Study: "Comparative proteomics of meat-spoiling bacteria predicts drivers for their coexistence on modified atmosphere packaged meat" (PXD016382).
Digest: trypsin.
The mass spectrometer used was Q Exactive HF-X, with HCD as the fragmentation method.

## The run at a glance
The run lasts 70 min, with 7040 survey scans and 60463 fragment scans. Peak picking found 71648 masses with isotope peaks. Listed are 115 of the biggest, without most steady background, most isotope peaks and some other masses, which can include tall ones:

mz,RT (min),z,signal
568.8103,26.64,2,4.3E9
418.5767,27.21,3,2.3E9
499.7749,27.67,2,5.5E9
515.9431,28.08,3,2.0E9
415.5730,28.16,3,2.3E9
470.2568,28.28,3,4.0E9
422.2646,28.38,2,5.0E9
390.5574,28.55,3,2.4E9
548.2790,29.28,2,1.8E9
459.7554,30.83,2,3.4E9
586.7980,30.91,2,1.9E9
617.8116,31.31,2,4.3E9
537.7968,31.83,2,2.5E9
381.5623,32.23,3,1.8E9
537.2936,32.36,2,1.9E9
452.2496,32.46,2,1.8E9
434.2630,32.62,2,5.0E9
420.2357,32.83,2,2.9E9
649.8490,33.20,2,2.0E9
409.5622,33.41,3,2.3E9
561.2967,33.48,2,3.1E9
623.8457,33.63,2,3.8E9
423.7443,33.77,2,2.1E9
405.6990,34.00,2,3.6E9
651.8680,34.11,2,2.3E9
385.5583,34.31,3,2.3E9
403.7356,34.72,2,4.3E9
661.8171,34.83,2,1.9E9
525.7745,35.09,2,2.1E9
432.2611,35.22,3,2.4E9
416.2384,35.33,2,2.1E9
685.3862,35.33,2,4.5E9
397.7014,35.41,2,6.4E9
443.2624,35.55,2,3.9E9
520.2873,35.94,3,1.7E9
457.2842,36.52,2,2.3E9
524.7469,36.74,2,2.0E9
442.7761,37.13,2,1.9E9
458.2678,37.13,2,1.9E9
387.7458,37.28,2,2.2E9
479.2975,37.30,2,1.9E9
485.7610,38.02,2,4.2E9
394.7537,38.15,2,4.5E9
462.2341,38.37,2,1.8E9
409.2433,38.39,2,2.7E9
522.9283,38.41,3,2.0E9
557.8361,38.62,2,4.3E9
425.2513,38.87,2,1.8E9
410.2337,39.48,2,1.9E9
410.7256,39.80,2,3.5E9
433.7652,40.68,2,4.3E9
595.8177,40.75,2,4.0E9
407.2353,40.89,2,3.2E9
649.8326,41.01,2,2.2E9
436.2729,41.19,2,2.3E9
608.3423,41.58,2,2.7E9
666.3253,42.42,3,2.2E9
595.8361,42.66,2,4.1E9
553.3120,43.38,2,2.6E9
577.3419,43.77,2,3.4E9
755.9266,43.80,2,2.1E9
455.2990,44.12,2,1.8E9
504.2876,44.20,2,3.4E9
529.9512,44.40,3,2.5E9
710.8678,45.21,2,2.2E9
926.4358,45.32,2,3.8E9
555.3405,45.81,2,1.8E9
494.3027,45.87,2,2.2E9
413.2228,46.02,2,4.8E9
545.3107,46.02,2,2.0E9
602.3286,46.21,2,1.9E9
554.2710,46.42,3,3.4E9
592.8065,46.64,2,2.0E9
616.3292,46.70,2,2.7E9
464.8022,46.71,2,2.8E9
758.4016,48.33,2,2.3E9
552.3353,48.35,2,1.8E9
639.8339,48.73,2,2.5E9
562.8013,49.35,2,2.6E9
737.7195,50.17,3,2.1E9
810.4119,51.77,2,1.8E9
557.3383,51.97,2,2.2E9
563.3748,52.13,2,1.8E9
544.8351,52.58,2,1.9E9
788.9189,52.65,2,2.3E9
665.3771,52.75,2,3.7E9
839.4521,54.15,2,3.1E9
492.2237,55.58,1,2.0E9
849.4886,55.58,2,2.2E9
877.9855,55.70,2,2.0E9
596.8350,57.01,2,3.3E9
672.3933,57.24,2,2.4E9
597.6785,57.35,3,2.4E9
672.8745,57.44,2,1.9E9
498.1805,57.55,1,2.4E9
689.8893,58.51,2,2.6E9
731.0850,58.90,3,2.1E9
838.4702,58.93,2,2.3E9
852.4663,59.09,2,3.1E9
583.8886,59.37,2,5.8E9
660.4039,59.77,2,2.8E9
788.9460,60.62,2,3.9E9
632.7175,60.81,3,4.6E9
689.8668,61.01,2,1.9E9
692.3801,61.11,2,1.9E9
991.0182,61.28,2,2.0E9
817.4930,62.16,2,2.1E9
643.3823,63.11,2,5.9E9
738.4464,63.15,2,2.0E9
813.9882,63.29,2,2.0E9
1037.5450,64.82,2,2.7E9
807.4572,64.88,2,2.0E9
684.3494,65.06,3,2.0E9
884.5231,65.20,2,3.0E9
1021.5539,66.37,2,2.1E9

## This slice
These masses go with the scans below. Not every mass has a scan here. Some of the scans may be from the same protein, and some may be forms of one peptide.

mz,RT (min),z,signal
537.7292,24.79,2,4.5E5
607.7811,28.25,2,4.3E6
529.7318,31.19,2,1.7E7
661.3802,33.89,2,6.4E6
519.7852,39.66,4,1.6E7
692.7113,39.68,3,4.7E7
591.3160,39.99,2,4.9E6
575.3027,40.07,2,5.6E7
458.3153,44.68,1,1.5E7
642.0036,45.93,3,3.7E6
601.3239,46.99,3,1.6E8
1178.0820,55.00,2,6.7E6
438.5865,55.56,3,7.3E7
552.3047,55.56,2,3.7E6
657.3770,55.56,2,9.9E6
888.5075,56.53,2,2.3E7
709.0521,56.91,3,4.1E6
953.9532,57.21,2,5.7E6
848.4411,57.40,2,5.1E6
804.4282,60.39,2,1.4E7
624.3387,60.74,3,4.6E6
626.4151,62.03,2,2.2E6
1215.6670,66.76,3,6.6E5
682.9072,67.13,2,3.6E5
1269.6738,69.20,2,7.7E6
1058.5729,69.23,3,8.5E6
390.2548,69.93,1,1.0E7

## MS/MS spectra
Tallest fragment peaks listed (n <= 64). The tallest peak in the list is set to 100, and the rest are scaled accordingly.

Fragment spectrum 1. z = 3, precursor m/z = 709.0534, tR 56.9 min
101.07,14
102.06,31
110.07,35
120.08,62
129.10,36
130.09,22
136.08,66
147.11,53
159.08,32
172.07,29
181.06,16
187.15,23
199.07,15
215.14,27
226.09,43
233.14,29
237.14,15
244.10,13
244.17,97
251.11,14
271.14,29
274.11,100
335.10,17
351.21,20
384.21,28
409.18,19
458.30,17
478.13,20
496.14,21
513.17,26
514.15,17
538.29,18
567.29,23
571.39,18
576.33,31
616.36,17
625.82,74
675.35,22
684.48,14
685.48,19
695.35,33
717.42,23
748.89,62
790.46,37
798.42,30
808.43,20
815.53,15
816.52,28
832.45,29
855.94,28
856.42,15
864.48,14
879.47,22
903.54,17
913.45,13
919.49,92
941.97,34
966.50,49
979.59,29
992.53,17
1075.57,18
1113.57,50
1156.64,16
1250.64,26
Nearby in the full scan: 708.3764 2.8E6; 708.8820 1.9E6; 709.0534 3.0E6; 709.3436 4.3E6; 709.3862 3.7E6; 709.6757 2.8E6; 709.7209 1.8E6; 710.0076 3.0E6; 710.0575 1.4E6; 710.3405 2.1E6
Assigned peaks:
147.11,y1
244.17,y4^2
717.42,y6
832.45,y7
919.49,y8
172.07,b2
271.14,b3
992.53,b9
129.10,y1-18
130.09,y1-17
1075.57,b10-18
538.29,b10-18^2
101.07,Imm-Q
102.06,Imm-E
110.07,Imm-H
Candidate peptides: {"NGVQTHLLETLSDTEQLVK": 0.99}
Apparently also in the isolation window: ENGDDVFVHFSAIQSEGFK [z=3] - b2 244.10, y3 351.21, y6 695.35, y7 808.43, y8 879.47, y9 966.50, y10 1113.57, y11 1250.64

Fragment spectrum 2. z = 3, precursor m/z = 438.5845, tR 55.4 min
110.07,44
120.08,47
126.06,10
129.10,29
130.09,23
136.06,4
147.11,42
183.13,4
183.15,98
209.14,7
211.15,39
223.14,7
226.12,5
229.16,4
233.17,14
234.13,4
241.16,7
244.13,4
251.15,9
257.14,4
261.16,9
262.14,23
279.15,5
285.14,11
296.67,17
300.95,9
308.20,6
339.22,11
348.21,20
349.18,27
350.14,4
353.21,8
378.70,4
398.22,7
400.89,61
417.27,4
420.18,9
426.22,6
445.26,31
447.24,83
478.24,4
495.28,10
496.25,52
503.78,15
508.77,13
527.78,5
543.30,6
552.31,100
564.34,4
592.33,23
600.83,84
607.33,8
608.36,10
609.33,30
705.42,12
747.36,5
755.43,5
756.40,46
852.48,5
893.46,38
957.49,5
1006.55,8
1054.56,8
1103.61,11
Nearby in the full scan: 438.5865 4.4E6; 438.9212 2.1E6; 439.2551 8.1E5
Assigned peaks:
147.11,y1
262.14,y2
349.18,y3
496.25,y4
609.33,y5
756.40,y6
378.70,y6^2
893.46,y7
447.24,y7^2
1006.55,y8
503.78,y8^2
1103.61,y9
552.31,y9^2
600.83,y10^2
400.89,y10^3
211.15,b2
308.20,b3
705.42,b6
353.21,b6^2
129.10,y1-18
130.09,y1-17
244.13,y2-18
478.24,y4-18
543.30,y9-18^2
183.15,a2
233.17,internal-FI-28
251.15,internal-LH
257.14,internal-HF-28
261.16,internal-FI
285.14,internal-HF
348.21,internal-PLH
350.14,internal-FSD
398.22,internal-LHF
445.26,internal-PPLH
495.28,internal-PLHF
592.33,internal-PPLHF
608.36,internal-PLHFI
755.43,internal-PLHFIF
110.07,Imm-H
120.08,Imm-F
Candidate peptides: {"LPPLHFIFSDK": 0.99}

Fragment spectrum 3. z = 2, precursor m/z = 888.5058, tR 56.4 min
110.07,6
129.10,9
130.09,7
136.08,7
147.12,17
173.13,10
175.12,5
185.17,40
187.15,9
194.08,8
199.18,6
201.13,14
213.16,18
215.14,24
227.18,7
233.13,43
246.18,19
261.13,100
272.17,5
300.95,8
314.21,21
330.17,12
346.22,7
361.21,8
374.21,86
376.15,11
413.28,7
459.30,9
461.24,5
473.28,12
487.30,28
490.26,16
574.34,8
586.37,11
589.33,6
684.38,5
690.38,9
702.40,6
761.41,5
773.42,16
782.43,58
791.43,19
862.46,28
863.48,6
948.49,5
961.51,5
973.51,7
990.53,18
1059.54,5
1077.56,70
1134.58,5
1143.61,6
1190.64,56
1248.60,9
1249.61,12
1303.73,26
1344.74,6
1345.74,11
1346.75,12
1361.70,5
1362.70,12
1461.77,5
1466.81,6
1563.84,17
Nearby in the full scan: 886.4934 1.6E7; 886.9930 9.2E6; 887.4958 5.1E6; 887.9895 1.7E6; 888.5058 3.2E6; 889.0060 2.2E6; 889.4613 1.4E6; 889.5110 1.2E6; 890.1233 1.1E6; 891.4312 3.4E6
Assigned peaks:
147.12,y1
246.18,y2
361.21,y3
490.26,y4
589.33,y5
690.38,y6
791.43,y7
862.46,y8
990.53,y9
1077.56,y10
1190.64,y11
1303.73,y12
1466.81,y13
1563.84,y14
782.43,y14^2
213.16,b2
473.28,b4
586.37,b5
129.10,y1-18
130.09,y1-17
973.51,y9-17
773.42,y14-18^2
185.17,a2
173.13,internal-LS-28
199.18,internal-IL-28
201.13,internal-LS
227.18,internal-IL
233.13,internal-PY-28
261.13,internal-PY
314.21,internal-ILS
330.17,internal-TVE
374.21,internal-IPY
487.30,internal-IPYI
136.08,Imm-Y
Candidate peptides: {"VIPYILSQATTVEDVK": 0.99}

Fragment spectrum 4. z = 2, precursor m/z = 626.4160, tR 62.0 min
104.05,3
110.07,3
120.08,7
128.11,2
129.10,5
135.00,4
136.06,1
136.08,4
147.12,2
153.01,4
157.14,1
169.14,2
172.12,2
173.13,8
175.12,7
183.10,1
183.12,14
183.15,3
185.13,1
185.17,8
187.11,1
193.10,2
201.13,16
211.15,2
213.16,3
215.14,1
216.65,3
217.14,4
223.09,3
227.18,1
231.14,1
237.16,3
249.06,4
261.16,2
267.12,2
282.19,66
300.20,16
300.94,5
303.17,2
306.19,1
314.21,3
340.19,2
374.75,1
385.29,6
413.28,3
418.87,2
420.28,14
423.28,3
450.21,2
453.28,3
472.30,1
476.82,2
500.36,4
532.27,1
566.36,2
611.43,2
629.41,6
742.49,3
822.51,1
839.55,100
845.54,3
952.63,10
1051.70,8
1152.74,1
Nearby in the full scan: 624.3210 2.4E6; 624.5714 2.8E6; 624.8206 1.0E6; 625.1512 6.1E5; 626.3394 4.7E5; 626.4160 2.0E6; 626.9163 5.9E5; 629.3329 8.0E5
Assigned peaks:
175.12,y1
500.36,y4
629.41,y5
742.49,y6
839.55,y7
420.28,y7^2
952.63,y8
476.82,y8^2
1051.70,y9
1152.74,y10
201.13,b2
300.20,b3
413.28,b4
822.51,y7-17
183.12,b2-18
282.19,b3-18
173.13,a2
385.29,a4
183.15,internal-IP-28
185.17,internal-VI-28
211.15,internal-IP
213.16,internal-VI
227.18,internal-II
314.21,internal-TVI
340.19,internal-PIE
453.28,internal-IPIE
566.36,internal-PIEII
Candidate peptides: {"VTVIPIEIIVR": 0.99}

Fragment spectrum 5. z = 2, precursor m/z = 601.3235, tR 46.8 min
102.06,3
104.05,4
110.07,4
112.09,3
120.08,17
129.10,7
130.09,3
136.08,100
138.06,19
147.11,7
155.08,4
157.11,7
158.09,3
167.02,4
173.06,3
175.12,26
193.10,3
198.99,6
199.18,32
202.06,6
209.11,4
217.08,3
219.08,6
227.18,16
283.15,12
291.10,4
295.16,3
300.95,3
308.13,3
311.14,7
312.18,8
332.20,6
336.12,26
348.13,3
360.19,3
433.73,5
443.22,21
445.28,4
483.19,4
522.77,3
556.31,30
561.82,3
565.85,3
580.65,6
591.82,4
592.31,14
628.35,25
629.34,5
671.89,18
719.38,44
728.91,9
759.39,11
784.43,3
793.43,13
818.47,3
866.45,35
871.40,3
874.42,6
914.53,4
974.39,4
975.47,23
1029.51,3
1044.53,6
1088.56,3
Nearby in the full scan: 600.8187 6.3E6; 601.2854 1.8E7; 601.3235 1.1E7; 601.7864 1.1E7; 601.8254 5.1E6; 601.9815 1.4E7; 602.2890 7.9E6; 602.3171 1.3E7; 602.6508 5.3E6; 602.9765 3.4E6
Assigned peaks:
175.12,y1
628.35,y5
759.39,y6
874.42,y7
975.47,y8
1088.56,y9
227.18,b2
157.11,y1-18
158.09,y1-17
199.18,a2
348.13,internal-TDM
102.06,Imm-E
104.05,Imm-M
112.09,Imm-R-17
Candidate peptides: {"ILTDMPELNR": 0.99}
Apparently also in the isolation window: DGYFYIMHR [z=2] - b2 173.06, y2 312.18, b3 336.12, y3 443.22, b4 483.19, y4 556.31, y5 719.38, y6 866.45, y7 1029.51

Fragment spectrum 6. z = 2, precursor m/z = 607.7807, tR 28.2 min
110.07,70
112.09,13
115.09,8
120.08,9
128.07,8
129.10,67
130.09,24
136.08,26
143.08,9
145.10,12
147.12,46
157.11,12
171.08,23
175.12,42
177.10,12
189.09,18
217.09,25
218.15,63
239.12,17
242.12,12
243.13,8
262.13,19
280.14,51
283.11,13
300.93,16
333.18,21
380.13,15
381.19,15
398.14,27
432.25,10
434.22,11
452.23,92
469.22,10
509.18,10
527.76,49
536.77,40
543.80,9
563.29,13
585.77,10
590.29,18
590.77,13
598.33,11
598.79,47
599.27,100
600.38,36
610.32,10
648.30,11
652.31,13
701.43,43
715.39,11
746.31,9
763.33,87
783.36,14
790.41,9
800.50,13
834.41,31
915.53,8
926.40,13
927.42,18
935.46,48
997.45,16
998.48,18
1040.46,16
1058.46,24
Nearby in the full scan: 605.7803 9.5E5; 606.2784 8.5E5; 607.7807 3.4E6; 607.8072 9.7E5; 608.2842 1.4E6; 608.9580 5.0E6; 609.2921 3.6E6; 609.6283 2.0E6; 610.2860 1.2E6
Assigned peaks:
175.12,y1
452.23,y3
927.42,y8
1058.46,y9
648.30,b6
763.33,b7
926.40,b8
1040.46,b9
157.11,y1-18
434.22,y3-18
746.31,b7-17
599.27,precursor-17^2
112.09,Imm-R-17
136.08,Imm-Y
Candidate peptides: {"RMATGMDYNR": 0.99}
Apparently also in the isolation window: AAHTAAEMVDAK [z=2] - b2 143.08, y1 147.12, y2 218.15, b3 280.14, y3 333.18, b4 381.19, y4 432.25, b7 652.31, b8 783.36, y8 834.41, y9 935.46, b10 997.45

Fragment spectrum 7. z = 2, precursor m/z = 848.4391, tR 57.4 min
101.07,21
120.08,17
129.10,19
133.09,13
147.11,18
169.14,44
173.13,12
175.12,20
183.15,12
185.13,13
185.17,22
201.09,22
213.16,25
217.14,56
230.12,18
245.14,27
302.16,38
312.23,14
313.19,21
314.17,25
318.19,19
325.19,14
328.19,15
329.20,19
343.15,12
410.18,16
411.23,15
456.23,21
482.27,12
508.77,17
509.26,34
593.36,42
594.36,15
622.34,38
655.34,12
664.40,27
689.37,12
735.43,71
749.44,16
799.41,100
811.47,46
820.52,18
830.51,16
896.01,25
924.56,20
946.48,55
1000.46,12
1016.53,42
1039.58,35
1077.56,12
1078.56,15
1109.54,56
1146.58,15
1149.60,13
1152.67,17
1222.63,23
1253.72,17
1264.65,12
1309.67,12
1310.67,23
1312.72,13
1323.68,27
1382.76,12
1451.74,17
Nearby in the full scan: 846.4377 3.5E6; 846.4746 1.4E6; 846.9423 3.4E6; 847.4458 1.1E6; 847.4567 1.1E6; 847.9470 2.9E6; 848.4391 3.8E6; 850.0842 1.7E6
Assigned peaks:
147.11,y1
411.23,y3
482.27,y4
799.41,y7
946.48,y8
1109.54,y9
1222.63,y10
1323.68,y11
1451.74,y13
245.14,b2
302.16,b3
129.10,y1-18
456.23,b5-18
217.14,a2
230.12,internal-GAT
120.08,Imm-F
Candidate peptides: {"LMGATLYFPGYATYK": 0.99}

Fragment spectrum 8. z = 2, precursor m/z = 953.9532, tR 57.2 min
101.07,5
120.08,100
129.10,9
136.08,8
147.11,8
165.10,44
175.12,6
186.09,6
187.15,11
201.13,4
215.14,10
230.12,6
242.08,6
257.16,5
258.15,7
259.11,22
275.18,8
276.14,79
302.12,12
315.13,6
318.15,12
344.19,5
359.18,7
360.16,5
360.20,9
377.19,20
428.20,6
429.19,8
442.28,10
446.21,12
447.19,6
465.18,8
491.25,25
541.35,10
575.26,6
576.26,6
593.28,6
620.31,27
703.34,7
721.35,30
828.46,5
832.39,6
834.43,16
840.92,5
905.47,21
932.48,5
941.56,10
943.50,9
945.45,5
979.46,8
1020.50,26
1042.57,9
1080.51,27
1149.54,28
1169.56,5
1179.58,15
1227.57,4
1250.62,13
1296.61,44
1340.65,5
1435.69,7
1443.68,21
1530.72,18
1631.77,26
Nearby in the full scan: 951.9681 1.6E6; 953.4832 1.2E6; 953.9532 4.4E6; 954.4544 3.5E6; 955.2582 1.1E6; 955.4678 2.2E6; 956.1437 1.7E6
Assigned peaks:
147.11,y1
275.18,y2
491.25,y4
721.35,y6
834.43,y7
905.47,y8
1020.50,y9
1149.54,y10
1296.61,y11
1443.68,y12
1530.72,y13
1631.77,y14
276.14,b2
377.19,b3
129.10,y1-18
257.16,y2-18
258.15,y2-17
703.34,y6-18
259.11,b2-17
359.18,b3-18
360.16,b3-17
446.21,b4-18
447.19,b4-17
593.28,b5-18
230.12,internal-QT
101.07,Imm-Q
120.08,Imm-F
Candidate peptides: {"FQTSFFEDALTESEQK": 0.99}
Apparently also in the isolation window: TLEEGQAVTFEVEDGQR [z=2] - y1 175.12, b2 215.14, b3 344.19, y3 360.20, y7 832.39, y8 979.46, y9 1080.51, y10 1179.58, y11 1250.62

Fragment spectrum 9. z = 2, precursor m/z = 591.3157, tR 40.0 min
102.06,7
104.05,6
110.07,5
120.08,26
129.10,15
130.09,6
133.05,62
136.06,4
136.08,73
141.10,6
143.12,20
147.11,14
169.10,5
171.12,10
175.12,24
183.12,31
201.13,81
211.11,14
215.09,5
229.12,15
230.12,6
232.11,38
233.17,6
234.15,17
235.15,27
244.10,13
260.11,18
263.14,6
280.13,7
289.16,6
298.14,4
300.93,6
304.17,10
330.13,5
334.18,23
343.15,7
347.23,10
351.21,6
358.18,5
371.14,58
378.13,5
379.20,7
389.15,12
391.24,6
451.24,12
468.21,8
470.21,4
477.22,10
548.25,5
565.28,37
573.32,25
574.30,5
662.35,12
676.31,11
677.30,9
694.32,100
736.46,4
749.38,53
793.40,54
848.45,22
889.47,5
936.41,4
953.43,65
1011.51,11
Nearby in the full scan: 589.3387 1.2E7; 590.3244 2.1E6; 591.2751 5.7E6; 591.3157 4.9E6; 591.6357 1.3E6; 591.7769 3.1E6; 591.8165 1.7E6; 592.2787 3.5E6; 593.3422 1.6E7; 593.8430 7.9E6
Assigned peaks:
147.11,y1
347.23,y3
662.35,y6
749.38,y7
848.45,y8
1011.51,y9
171.12,b2
334.18,b3
129.10,y1-18
130.09,y1-17
143.12,a2
102.06,Imm-E
136.08,Imm-Y
Candidate peptides: {"GLYVSGEESIK": 0.98}
Apparently also in the isolation window: EVC[Carbamidomethyl]VENFER [z=2] - y1 175.12, b2 229.12, y2 304.17, b3 389.15, y3 451.24, y4 565.28, y5 694.32, y6 793.40, y7 953.43

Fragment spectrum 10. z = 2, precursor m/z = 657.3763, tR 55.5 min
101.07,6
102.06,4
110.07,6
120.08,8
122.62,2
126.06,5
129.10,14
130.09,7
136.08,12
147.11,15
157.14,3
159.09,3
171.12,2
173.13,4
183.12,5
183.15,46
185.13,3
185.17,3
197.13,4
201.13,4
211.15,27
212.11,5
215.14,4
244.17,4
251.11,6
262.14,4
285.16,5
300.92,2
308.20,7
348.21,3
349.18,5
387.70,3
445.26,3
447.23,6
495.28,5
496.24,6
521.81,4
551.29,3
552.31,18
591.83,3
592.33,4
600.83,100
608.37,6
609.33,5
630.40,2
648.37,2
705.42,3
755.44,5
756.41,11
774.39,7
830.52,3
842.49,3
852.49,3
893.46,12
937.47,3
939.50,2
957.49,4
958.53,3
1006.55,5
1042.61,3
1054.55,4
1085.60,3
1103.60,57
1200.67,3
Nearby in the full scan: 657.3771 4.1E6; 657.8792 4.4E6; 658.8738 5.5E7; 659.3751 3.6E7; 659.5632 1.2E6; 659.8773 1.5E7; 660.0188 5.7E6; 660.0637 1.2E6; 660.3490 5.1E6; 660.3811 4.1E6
The same neutral mass as scan 2, in a different charge state and at about the same time. Shared peaks include that scan's y5, y6, y7, y7^2, y8, y9, y9^2 and y10^2.
Assigned peaks:
147.11,y1
262.14,y2
349.18,y3
496.24,y4
609.33,y5
756.41,y6
893.46,y7
447.23,y7^2
1006.55,y8
1103.60,y9
552.31,y9^2
600.83,y10^2
211.15,b2
308.20,b3
705.42,b6
129.10,y1-18
130.09,y1-17
1085.60,y9-18
591.83,y10-18^2
183.15,a2
648.37,precursor-18^2
348.21,internal-PLH
445.26,internal-PPLH
495.28,internal-PLHF
592.33,internal-PPLHF
608.37,internal-PLHFI
755.44,internal-PLHFIF
110.07,Imm-H
120.08,Imm-F
Candidate peptides: {"LPPLHFIFSDK": 0.99}

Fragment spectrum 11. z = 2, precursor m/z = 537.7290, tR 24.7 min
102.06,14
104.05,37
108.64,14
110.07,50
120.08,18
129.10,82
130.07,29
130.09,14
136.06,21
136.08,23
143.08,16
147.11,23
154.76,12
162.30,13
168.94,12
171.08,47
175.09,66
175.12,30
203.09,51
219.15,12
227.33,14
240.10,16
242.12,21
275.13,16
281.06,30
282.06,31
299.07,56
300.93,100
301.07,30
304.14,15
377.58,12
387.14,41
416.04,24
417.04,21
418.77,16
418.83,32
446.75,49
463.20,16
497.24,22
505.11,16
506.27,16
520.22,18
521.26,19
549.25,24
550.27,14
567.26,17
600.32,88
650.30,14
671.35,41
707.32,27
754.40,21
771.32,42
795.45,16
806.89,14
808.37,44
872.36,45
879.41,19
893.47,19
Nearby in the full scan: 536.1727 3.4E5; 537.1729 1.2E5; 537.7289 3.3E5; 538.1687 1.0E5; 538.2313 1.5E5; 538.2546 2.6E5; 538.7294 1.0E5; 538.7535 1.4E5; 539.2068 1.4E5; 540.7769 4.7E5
Assigned peaks:
175.12,y1
567.26,y4
771.32,y6
872.36,y7
203.09,b2
304.14,b3
549.25,y4-18
275.13,y4-18^2
650.30,y5-64
707.32,y6-64
808.37,y7-64
879.41,y8-64
463.20,y8-18^2
175.09,a2
104.05,Imm-M
136.08,Imm-Y
Candidate peptides: {"MATGM[Oxidation]DYNR": 0.98}

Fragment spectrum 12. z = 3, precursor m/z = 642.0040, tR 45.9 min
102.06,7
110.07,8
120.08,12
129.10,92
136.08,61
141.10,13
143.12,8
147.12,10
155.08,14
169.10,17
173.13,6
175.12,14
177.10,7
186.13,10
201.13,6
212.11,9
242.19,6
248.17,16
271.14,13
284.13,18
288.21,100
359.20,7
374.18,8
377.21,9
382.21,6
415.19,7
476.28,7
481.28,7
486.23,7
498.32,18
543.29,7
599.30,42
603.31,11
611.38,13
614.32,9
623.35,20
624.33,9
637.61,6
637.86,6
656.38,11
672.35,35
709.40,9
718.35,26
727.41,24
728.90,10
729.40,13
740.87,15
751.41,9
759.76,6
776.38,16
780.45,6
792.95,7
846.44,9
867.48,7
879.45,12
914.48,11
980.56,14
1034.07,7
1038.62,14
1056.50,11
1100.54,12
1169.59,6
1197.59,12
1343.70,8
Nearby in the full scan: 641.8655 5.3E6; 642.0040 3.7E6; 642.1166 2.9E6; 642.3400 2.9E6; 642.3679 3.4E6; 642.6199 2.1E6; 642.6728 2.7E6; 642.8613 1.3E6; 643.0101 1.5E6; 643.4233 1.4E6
Assigned peaks:
147.12,y1
248.17,y2
377.21,y3
476.28,y4
623.35,y5
751.41,y6
914.48,y7
1100.54,y9
1197.59,y10
599.30,y10^2
242.19,b2
543.29,b5
656.38,b6
727.41,b7
129.10,y1-18
359.20,y3-18
709.40,b7-18
284.13,internal-PGE
415.19,internal-ADDL
102.06,Imm-E
120.08,Imm-F
136.08,Imm-Y
Candidate peptides: {"IKADDLAPGEYQFVETK": 0.99}

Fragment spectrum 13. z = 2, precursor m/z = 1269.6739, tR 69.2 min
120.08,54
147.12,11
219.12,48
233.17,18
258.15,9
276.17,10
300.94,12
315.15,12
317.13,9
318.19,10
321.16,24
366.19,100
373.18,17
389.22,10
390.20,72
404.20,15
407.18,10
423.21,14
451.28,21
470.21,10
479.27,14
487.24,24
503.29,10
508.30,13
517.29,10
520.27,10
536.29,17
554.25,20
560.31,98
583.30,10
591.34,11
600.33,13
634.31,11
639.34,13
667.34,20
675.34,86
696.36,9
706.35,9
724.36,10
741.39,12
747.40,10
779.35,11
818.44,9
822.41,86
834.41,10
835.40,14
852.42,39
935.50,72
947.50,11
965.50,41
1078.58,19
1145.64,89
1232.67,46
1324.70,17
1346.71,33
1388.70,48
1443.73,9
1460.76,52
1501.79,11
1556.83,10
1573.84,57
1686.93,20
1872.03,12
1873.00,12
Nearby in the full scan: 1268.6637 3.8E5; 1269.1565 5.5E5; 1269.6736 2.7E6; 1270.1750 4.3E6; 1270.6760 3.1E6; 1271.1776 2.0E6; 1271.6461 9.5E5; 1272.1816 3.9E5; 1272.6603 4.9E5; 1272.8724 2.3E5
Assigned peaks:
147.12,y1
390.20,y3
503.29,y4
560.31,y5
675.34,y6
822.41,y7
935.50,y8
1145.64,y10
1232.67,y11
1346.71,y12
1460.76,y13
1573.84,y14
1686.93,y15
1872.03,y17
219.12,b2
366.19,b3
479.27,b4
536.29,b5
667.34,b6
724.36,b7
852.42,b8
965.50,b9
258.15,y2-18
373.18,y3-17
1443.73,y13-17
706.35,b7-18
834.41,b8-18
947.50,b9-18
451.28,a4
508.30,a5
639.34,a6
696.36,a7
317.13,internal-MGQ
318.19,internal-FIG
389.22,internal-AFIG
120.08,Imm-F
Candidate peptides: {"FAFIGMGQILNNSPILFDGINEK": 0.99}

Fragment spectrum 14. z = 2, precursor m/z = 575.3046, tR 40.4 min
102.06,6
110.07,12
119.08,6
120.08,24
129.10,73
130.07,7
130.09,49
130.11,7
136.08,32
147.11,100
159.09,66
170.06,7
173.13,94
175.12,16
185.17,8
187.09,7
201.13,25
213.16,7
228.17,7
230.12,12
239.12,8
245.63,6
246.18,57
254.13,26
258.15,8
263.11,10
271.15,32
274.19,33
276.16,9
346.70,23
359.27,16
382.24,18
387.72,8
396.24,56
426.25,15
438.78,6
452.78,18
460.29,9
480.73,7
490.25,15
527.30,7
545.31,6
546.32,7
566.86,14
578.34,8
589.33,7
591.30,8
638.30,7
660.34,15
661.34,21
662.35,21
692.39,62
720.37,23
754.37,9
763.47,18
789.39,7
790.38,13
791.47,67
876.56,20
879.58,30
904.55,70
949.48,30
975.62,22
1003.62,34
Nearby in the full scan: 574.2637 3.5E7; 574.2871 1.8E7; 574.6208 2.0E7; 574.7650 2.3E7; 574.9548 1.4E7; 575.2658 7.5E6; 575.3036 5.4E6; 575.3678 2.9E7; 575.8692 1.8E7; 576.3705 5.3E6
Assigned peaks:
147.11,y1
276.16,y2
460.29,y4
589.33,y5
720.37,y6
949.48,y8
201.13,b2
129.10,y1-18
130.09,y1-17
258.15,y2-18
173.13,a2
102.06,Imm-E
130.11,y1-18 iso1
Candidate peptides: {"SITQMELAEK": 0.85}

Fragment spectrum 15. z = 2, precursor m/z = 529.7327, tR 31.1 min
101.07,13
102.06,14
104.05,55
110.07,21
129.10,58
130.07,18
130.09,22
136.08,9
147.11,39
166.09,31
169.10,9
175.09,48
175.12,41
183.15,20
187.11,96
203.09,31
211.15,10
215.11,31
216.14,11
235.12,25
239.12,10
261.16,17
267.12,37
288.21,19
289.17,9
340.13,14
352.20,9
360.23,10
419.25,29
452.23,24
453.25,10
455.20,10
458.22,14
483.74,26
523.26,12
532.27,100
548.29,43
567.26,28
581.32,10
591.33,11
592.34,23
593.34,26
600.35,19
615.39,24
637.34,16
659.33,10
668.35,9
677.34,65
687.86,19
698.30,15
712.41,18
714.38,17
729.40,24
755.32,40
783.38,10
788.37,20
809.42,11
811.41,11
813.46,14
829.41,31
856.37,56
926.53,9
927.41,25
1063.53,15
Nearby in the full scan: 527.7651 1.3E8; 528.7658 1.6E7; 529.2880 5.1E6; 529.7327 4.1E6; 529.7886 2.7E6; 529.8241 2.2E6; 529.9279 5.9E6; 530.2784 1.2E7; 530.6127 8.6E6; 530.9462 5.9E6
Against scan 11, the neutral mass is about 15.99 Da lighter. Recurring here: that scan's b2, y1 and y4. Shifted by that mass: that scan's y6 to 755.32, y7 to 856.37.
Assigned peaks:
175.12,y1
289.17,y2
452.23,y3
567.26,y4
698.30,y5
755.32,y6
856.37,y7
927.41,y8
203.09,b2
455.20,y8-18^2
175.09,a2
104.05,Imm-M
136.08,Imm-Y
Candidate peptides: {"MATGMDYNR": 0.99}

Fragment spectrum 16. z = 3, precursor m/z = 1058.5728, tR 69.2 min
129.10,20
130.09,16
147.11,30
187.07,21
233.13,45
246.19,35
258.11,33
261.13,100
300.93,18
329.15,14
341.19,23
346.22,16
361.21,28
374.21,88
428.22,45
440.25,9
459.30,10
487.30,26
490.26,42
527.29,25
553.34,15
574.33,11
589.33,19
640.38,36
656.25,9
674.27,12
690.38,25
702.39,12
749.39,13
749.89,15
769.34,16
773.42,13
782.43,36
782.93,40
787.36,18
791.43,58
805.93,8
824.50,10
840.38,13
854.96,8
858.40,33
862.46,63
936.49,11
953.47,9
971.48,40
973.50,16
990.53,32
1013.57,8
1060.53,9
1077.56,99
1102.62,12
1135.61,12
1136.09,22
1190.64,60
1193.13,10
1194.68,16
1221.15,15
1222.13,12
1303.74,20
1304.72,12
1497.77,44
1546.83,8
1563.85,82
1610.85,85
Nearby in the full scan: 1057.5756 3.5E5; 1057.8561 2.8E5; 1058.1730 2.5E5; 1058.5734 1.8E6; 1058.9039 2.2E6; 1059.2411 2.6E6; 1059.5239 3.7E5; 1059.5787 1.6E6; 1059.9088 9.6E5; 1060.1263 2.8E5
Compared with scan 3, this peptide measures about 1397.70 Da heavier. Recurring here: scan 3's y7, y8, y9, y10, y11, y12, y14 and y14^2. Shifted by that mass: scan 3's b2 to 1610.85 (b16 here).
Assigned peaks:
147.11,y1
246.19,y2
361.21,y3
490.26,y4
589.33,y5
690.38,y6
791.43,y7
862.46,y8
990.53,y9
1077.56,y10
1190.64,y11
1303.74,y12
1563.85,y14
782.43,y14^2
187.07,b2
258.11,b3
329.15,b4
674.27,b7
787.36,b8
858.40,b9
971.48,b10
1497.77,b15
749.39,b15^2
1610.85,b16
805.93,b16^2
129.10,y1-18
130.09,y1-17
973.50,y9-17
1060.53,y10-17
1546.83,y14-17
773.42,y14-18^2
769.34,b8-18
840.38,b9-18
953.47,b10-18
233.13,internal-PY-28
261.13,internal-PY
341.19,internal-PDK
374.21,internal-IPY
428.22,internal-SPDK
440.25,internal-PDKV
487.30,internal-IPYI
553.34,internal-PDKVI
574.33,internal-PYILS
702.39,internal-PYILSQ
749.89,b15^2 iso1
782.93,y14^2 iso1
Candidate peptides: {"DAAADETLAISPDKVIPYILSQATTVEDVK": 0.99}

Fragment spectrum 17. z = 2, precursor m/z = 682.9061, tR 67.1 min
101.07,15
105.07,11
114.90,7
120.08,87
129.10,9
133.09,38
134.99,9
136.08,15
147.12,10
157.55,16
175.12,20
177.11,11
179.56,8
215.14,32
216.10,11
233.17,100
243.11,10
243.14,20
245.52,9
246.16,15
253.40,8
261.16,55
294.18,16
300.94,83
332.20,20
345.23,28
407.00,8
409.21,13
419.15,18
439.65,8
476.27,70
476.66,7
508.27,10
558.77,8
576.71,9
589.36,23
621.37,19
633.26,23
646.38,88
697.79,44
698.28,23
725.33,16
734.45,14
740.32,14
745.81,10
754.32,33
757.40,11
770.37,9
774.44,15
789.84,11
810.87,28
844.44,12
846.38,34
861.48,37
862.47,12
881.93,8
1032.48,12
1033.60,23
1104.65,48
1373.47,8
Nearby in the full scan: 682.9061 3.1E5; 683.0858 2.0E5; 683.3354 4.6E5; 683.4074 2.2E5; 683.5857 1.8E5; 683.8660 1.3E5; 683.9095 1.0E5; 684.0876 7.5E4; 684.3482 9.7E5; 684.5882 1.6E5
Assigned peaks:
147.12,y1
294.18,y2
409.21,y3
621.37,y5
734.45,y6
1033.60,y9
1104.65,y10
261.16,b2
332.20,b3
129.10,y1-18
233.17,a2
120.08,Imm-F
Candidate peptides: {"FLAADILLVDFK": 0.99}

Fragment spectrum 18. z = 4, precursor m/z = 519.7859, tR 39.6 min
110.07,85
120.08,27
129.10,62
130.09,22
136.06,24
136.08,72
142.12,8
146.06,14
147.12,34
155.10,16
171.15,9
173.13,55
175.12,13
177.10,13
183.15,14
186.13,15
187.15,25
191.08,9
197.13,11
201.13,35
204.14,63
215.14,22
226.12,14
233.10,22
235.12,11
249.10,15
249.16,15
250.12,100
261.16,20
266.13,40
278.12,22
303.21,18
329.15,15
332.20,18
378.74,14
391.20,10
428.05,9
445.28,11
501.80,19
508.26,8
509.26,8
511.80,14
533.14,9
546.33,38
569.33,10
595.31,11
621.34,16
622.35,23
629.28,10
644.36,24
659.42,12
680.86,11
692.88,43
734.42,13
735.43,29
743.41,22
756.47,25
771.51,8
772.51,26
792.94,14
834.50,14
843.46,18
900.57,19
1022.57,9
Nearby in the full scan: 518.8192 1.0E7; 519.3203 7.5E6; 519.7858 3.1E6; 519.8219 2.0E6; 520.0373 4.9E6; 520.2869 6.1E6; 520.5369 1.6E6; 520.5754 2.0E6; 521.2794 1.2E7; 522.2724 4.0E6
Assigned peaks:
147.12,y1
261.16,y2
332.20,y3
445.28,y4
546.33,y5
659.42,y6
756.47,y7
378.74,y7^2
1022.57,y9
644.36,y11^2
692.88,y12^2
743.41,y13^2
792.94,y14^2
843.46,y15^2
278.12,b2
391.20,b3
129.10,y1-18
130.09,y1-17
250.12,a2
173.13,internal-TV-28
187.15,internal-IT-28
197.13,internal-IT-18
201.13,internal-TV
215.14,internal-IT
235.12,internal-PH
110.07,Imm-H
136.08,Imm-Y
Candidate peptides: {"NYITVTPHQHEPITLANK": 0.99}
Apparently also in the isolation window: HQIEILVGK [z=2] - y2 204.14, b2 266.13, y3 303.21, b4 508.26, b5 621.34, y7 771.51

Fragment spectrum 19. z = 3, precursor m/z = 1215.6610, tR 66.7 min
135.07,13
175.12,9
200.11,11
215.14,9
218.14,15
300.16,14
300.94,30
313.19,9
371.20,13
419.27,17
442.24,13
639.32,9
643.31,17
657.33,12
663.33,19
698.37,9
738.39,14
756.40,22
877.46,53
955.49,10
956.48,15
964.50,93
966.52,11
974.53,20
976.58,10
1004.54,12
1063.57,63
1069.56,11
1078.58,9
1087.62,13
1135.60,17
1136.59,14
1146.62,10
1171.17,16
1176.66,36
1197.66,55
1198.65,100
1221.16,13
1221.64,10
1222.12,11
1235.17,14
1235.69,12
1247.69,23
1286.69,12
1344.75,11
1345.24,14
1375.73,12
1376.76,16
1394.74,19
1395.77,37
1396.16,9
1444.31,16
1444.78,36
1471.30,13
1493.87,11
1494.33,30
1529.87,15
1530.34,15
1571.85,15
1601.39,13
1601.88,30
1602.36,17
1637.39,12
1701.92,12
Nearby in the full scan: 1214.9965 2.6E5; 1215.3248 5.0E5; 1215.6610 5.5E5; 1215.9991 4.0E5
Assigned peaks:
175.12,y1
877.46,y8
964.50,y9
1063.57,y10
1176.66,y11
1247.69,y12
1171.17,y22^2
1235.69,y23^2
1444.78,y27^2
1494.33,y28^2
1601.88,y31^2
1637.39,y32^2
300.16,b3
371.20,b4
442.24,b5
657.33,b8
756.40,b9
639.32,b8-18
738.39,b9-18
955.49,b20-17^2
1004.54,b21-18^2
1069.56,b22-17^2
1375.73,b28-17^2
215.14,a2
200.11,internal-GAA
Candidate peptides: {"LEGAAGSAVVTSMEGTRPVLVEIQ[Deamidated]ALVSPTVYGNAR at M+1": 0.90}

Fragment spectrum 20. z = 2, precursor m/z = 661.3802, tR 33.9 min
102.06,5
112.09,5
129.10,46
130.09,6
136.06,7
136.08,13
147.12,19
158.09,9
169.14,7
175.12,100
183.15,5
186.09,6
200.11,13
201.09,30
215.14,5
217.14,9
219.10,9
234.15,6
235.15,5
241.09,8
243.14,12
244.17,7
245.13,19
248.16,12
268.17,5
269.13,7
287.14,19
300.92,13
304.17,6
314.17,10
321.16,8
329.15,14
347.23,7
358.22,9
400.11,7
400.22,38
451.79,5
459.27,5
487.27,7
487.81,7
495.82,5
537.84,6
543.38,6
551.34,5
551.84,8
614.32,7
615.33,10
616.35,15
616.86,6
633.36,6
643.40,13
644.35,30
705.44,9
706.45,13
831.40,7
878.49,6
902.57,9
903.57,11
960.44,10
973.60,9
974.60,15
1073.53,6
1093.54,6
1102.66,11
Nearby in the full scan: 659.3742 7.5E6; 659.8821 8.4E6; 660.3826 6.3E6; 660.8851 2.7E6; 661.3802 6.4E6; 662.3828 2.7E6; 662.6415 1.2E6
Assigned peaks: none
Candidate peptides: not identified

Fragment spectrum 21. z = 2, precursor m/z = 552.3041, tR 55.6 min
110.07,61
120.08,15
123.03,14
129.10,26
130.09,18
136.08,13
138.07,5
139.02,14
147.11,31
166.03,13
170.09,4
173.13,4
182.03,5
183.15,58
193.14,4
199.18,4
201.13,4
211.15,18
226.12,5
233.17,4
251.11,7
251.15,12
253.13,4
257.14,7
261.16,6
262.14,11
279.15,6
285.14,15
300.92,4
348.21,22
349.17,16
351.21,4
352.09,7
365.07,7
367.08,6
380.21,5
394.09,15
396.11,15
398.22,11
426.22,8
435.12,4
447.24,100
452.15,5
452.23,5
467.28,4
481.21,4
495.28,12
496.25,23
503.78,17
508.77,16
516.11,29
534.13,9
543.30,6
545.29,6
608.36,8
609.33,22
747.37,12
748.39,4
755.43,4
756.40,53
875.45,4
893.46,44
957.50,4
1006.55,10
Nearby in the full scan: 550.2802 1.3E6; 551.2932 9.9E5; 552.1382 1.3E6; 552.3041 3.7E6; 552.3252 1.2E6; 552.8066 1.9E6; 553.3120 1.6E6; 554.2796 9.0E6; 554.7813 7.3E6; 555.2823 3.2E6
Relative to scan 2, the neutral mass is about 210.14 Da lighter. The two peak together, so the shorter may have broken off the longer in the ion source. Recurring here: that scan's y3, y4, y5, y6, y7, y7^2, y8 and y8^2. Shifted by that mass: that scan's b6 to 495.28 (b4 here).
Assigned peaks:
147.11,y1
262.14,y2
349.17,y3
496.25,y4
609.33,y5
756.40,y6
893.46,y7
447.24,y7^2
1006.55,y8
503.78,y8^2
211.15,b2
348.21,b3
495.28,b4
608.36,b5
755.43,b6
957.50,b8
129.10,y1-18
130.09,y1-17
875.45,y7-18
193.14,b2-18
183.15,a2
467.28,a4
543.30,precursor-18^2
233.17,internal-FI-28
251.15,internal-LH
257.14,internal-HF-28
261.16,internal-FI
285.14,internal-HF
398.22,internal-LHF
545.29,internal-HFIF
110.07,Imm-H
120.08,Imm-F
Candidate peptides: {"PLHFIFSDK": 0.99}

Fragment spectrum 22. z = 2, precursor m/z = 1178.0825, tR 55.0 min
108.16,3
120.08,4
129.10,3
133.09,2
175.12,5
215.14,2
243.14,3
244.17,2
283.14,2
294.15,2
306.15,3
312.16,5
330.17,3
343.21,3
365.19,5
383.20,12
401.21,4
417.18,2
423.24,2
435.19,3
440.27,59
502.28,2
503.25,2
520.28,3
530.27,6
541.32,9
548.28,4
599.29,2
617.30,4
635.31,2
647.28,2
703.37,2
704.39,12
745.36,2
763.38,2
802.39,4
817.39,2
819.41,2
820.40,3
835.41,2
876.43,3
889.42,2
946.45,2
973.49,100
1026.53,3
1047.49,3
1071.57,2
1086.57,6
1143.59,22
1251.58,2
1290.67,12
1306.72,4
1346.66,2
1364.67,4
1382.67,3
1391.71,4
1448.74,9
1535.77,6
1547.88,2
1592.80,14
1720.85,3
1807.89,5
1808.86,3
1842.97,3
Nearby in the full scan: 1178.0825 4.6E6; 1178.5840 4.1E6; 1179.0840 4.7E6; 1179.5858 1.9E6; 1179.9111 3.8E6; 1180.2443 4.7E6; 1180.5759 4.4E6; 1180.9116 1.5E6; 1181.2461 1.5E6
Assigned peaks:
175.12,y1
343.21,y3
440.27,y4
541.32,y5
704.39,y6
819.41,y7
876.43,y8
973.49,y9
1086.57,y10
1143.59,y11
1290.67,y12
1391.71,y13
1448.74,y14
1535.77,y15
1592.80,y16
1720.85,y17
1807.89,y18
243.14,b2
330.17,b3
401.21,b4
548.28,b5
635.31,b6
763.38,b7
820.40,b8
1382.67,b14
423.24,y4-17
312.16,b3-18
383.20,b4-18
530.27,b5-18
617.30,b6-18
745.36,b7-18
802.39,b8-18
889.42,b9-18
946.45,b10-18
1047.49,b11-18
1251.58,b13-18
1364.67,b14-18
215.14,a2
520.28,a5
306.15,internal-SAF
120.08,Imm-F
Candidate peptides: {"ELSAFSQGSGTFGLPGDYTPPAR": 0.99}

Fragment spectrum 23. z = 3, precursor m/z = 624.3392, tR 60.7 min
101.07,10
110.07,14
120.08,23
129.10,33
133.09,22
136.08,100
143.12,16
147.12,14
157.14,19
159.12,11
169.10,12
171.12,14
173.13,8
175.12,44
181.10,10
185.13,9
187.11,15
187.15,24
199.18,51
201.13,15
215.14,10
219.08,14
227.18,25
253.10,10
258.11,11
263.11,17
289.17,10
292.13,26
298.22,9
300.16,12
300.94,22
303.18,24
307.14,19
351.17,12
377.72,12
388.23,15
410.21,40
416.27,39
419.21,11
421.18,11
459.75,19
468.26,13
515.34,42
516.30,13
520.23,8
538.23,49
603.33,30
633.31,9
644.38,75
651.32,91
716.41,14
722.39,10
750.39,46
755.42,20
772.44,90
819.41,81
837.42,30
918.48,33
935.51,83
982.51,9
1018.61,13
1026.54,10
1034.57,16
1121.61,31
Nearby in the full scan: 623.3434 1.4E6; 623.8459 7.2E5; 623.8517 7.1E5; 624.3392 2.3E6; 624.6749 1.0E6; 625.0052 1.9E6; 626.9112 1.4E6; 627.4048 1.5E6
Assigned peaks:
175.12,y1
303.18,y2
416.27,y3
515.34,y4
644.38,y5
772.44,y6
935.51,y7
468.26,y7^2
1034.57,y8
1121.61,y9
253.10,b2
538.23,b5
651.32,b6
750.39,b7
837.42,b8
419.21,b8^2
755.42,y6-17
377.72,y6-18^2
633.31,b6-18
819.41,b8-18
410.21,b8-18^2
918.48,b9-18
459.75,b9-18^2
722.39,a7
143.12,internal-LG-28
159.12,internal-VS-28
169.10,internal-VS-18
171.12,internal-LG
187.11,internal-VS
258.11,internal-QE
292.13,internal-YQ
421.18,internal-YQE
101.07,Imm-Q
110.07,Imm-H
136.08,Imm-Y
Candidate peptides: {"HDLGDLVSVYQEVLQR": 0.99}

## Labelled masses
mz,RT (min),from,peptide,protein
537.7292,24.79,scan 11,MATGM[Oxidation]DYNR,radA
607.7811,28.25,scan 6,RMATGMDYNR,radA
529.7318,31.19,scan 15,MATGMDYNR,radA
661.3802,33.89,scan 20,unknown,-
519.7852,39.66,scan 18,NYITVTPHQHEPITLANK,Linear amide C-N hydrolase (A0A1D2LKP9)
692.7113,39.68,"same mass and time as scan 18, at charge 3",NYITVTPHQHEPITLANK,Linear amide C-N hydrolase (A0A1D2LKP9)
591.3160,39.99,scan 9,GLYVSGEESIK,radA
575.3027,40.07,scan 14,SITQMELAEK,MarR family transcriptional regulator (A0A1D2LJZ3)
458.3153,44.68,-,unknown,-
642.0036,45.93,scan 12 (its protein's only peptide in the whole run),IKADDLAPGEYQFVETK,Gram-positive cocci surface proteins LPxTG domain-containing protein (A0A291BXI3) (rests on one peptide)
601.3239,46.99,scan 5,ILTDMPELNR,radA
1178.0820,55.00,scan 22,ELSAFSQGSGTFGLPGDYTPPAR,Linear amide C-N hydrolase (A0A1D2LKP9)
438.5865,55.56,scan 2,LPPLHFIFSDK,Linear amide C-N hydrolase (A0A1D2LKP9)
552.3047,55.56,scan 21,PLHFIFSDK,Linear amide C-N hydrolase (A0A1D2LKP9)
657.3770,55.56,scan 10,LPPLHFIFSDK,Linear amide C-N hydrolase (A0A1D2LKP9)
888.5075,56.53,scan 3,VIPYILSQATTVEDVK,Linear amide C-N hydrolase (A0A1D2LKP9)
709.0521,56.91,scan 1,NGVQTHLLETLSDTEQLVK,purC
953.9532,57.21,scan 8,FQTSFFEDALTESEQK,MarR family transcriptional regulator (A0A1D2LJZ3)
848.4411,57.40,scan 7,LMGATLYFPGYATYK,Linear amide C-N hydrolase (A0A1D2LKP9)
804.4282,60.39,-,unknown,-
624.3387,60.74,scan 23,HDLGDLVSVYQEVLQR,purC
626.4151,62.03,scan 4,VTVIPIEIIVR,purC
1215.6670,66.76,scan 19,LEGAAGSAVVTSMEGTRPVLVEIQ[Deamidated]ALVSPTVYGNAR at M+1,radA
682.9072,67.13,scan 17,FLAADILLVDFK,purC
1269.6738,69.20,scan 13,FAFIGMGQILNNSPILFDGINEK,Linear amide C-N hydrolase (A0A1D2LKP9)
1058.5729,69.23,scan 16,DAAADETLAISPDKVIPYILSQATTVEDVK,Linear amide C-N hydrolase (A0A1D2LKP9)
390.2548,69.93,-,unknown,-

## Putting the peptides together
- Scans 1, 4, 17 and 23: 4 peptides of Phosphoribosylaminoimidazole-succinocarboxamide synthase (purC, A0A1D2K8F7). These scans cover residues 64-82, 84-94, 166-177 and 217-232 of its 240 residues.
- Scans 2, 3, 7, 10, 13, 16, 18, 21 and 22: 8 peptides of Linear amide C-N hydrolase (CNY62_12745, A0A1D2LKP9). These scans cover residues 55-77, 79-123, 143-153 and 192-232 of its 333 residues.
- Scans 5, 6, 9, 11, 15 and 19: 5 peptides of DNA repair protein RadA (radA, A0A1D2KGY7). These scans cover residues 75-84, 124-134 and 291-336 of its 461 residues.
- Scans 8 and 14: 2 peptides of MarR family transcriptional regulator (BTBSAS_160051, A0A1D2LJZ3). These scans cover residues 50-59 and 111-126 of its 143 residues.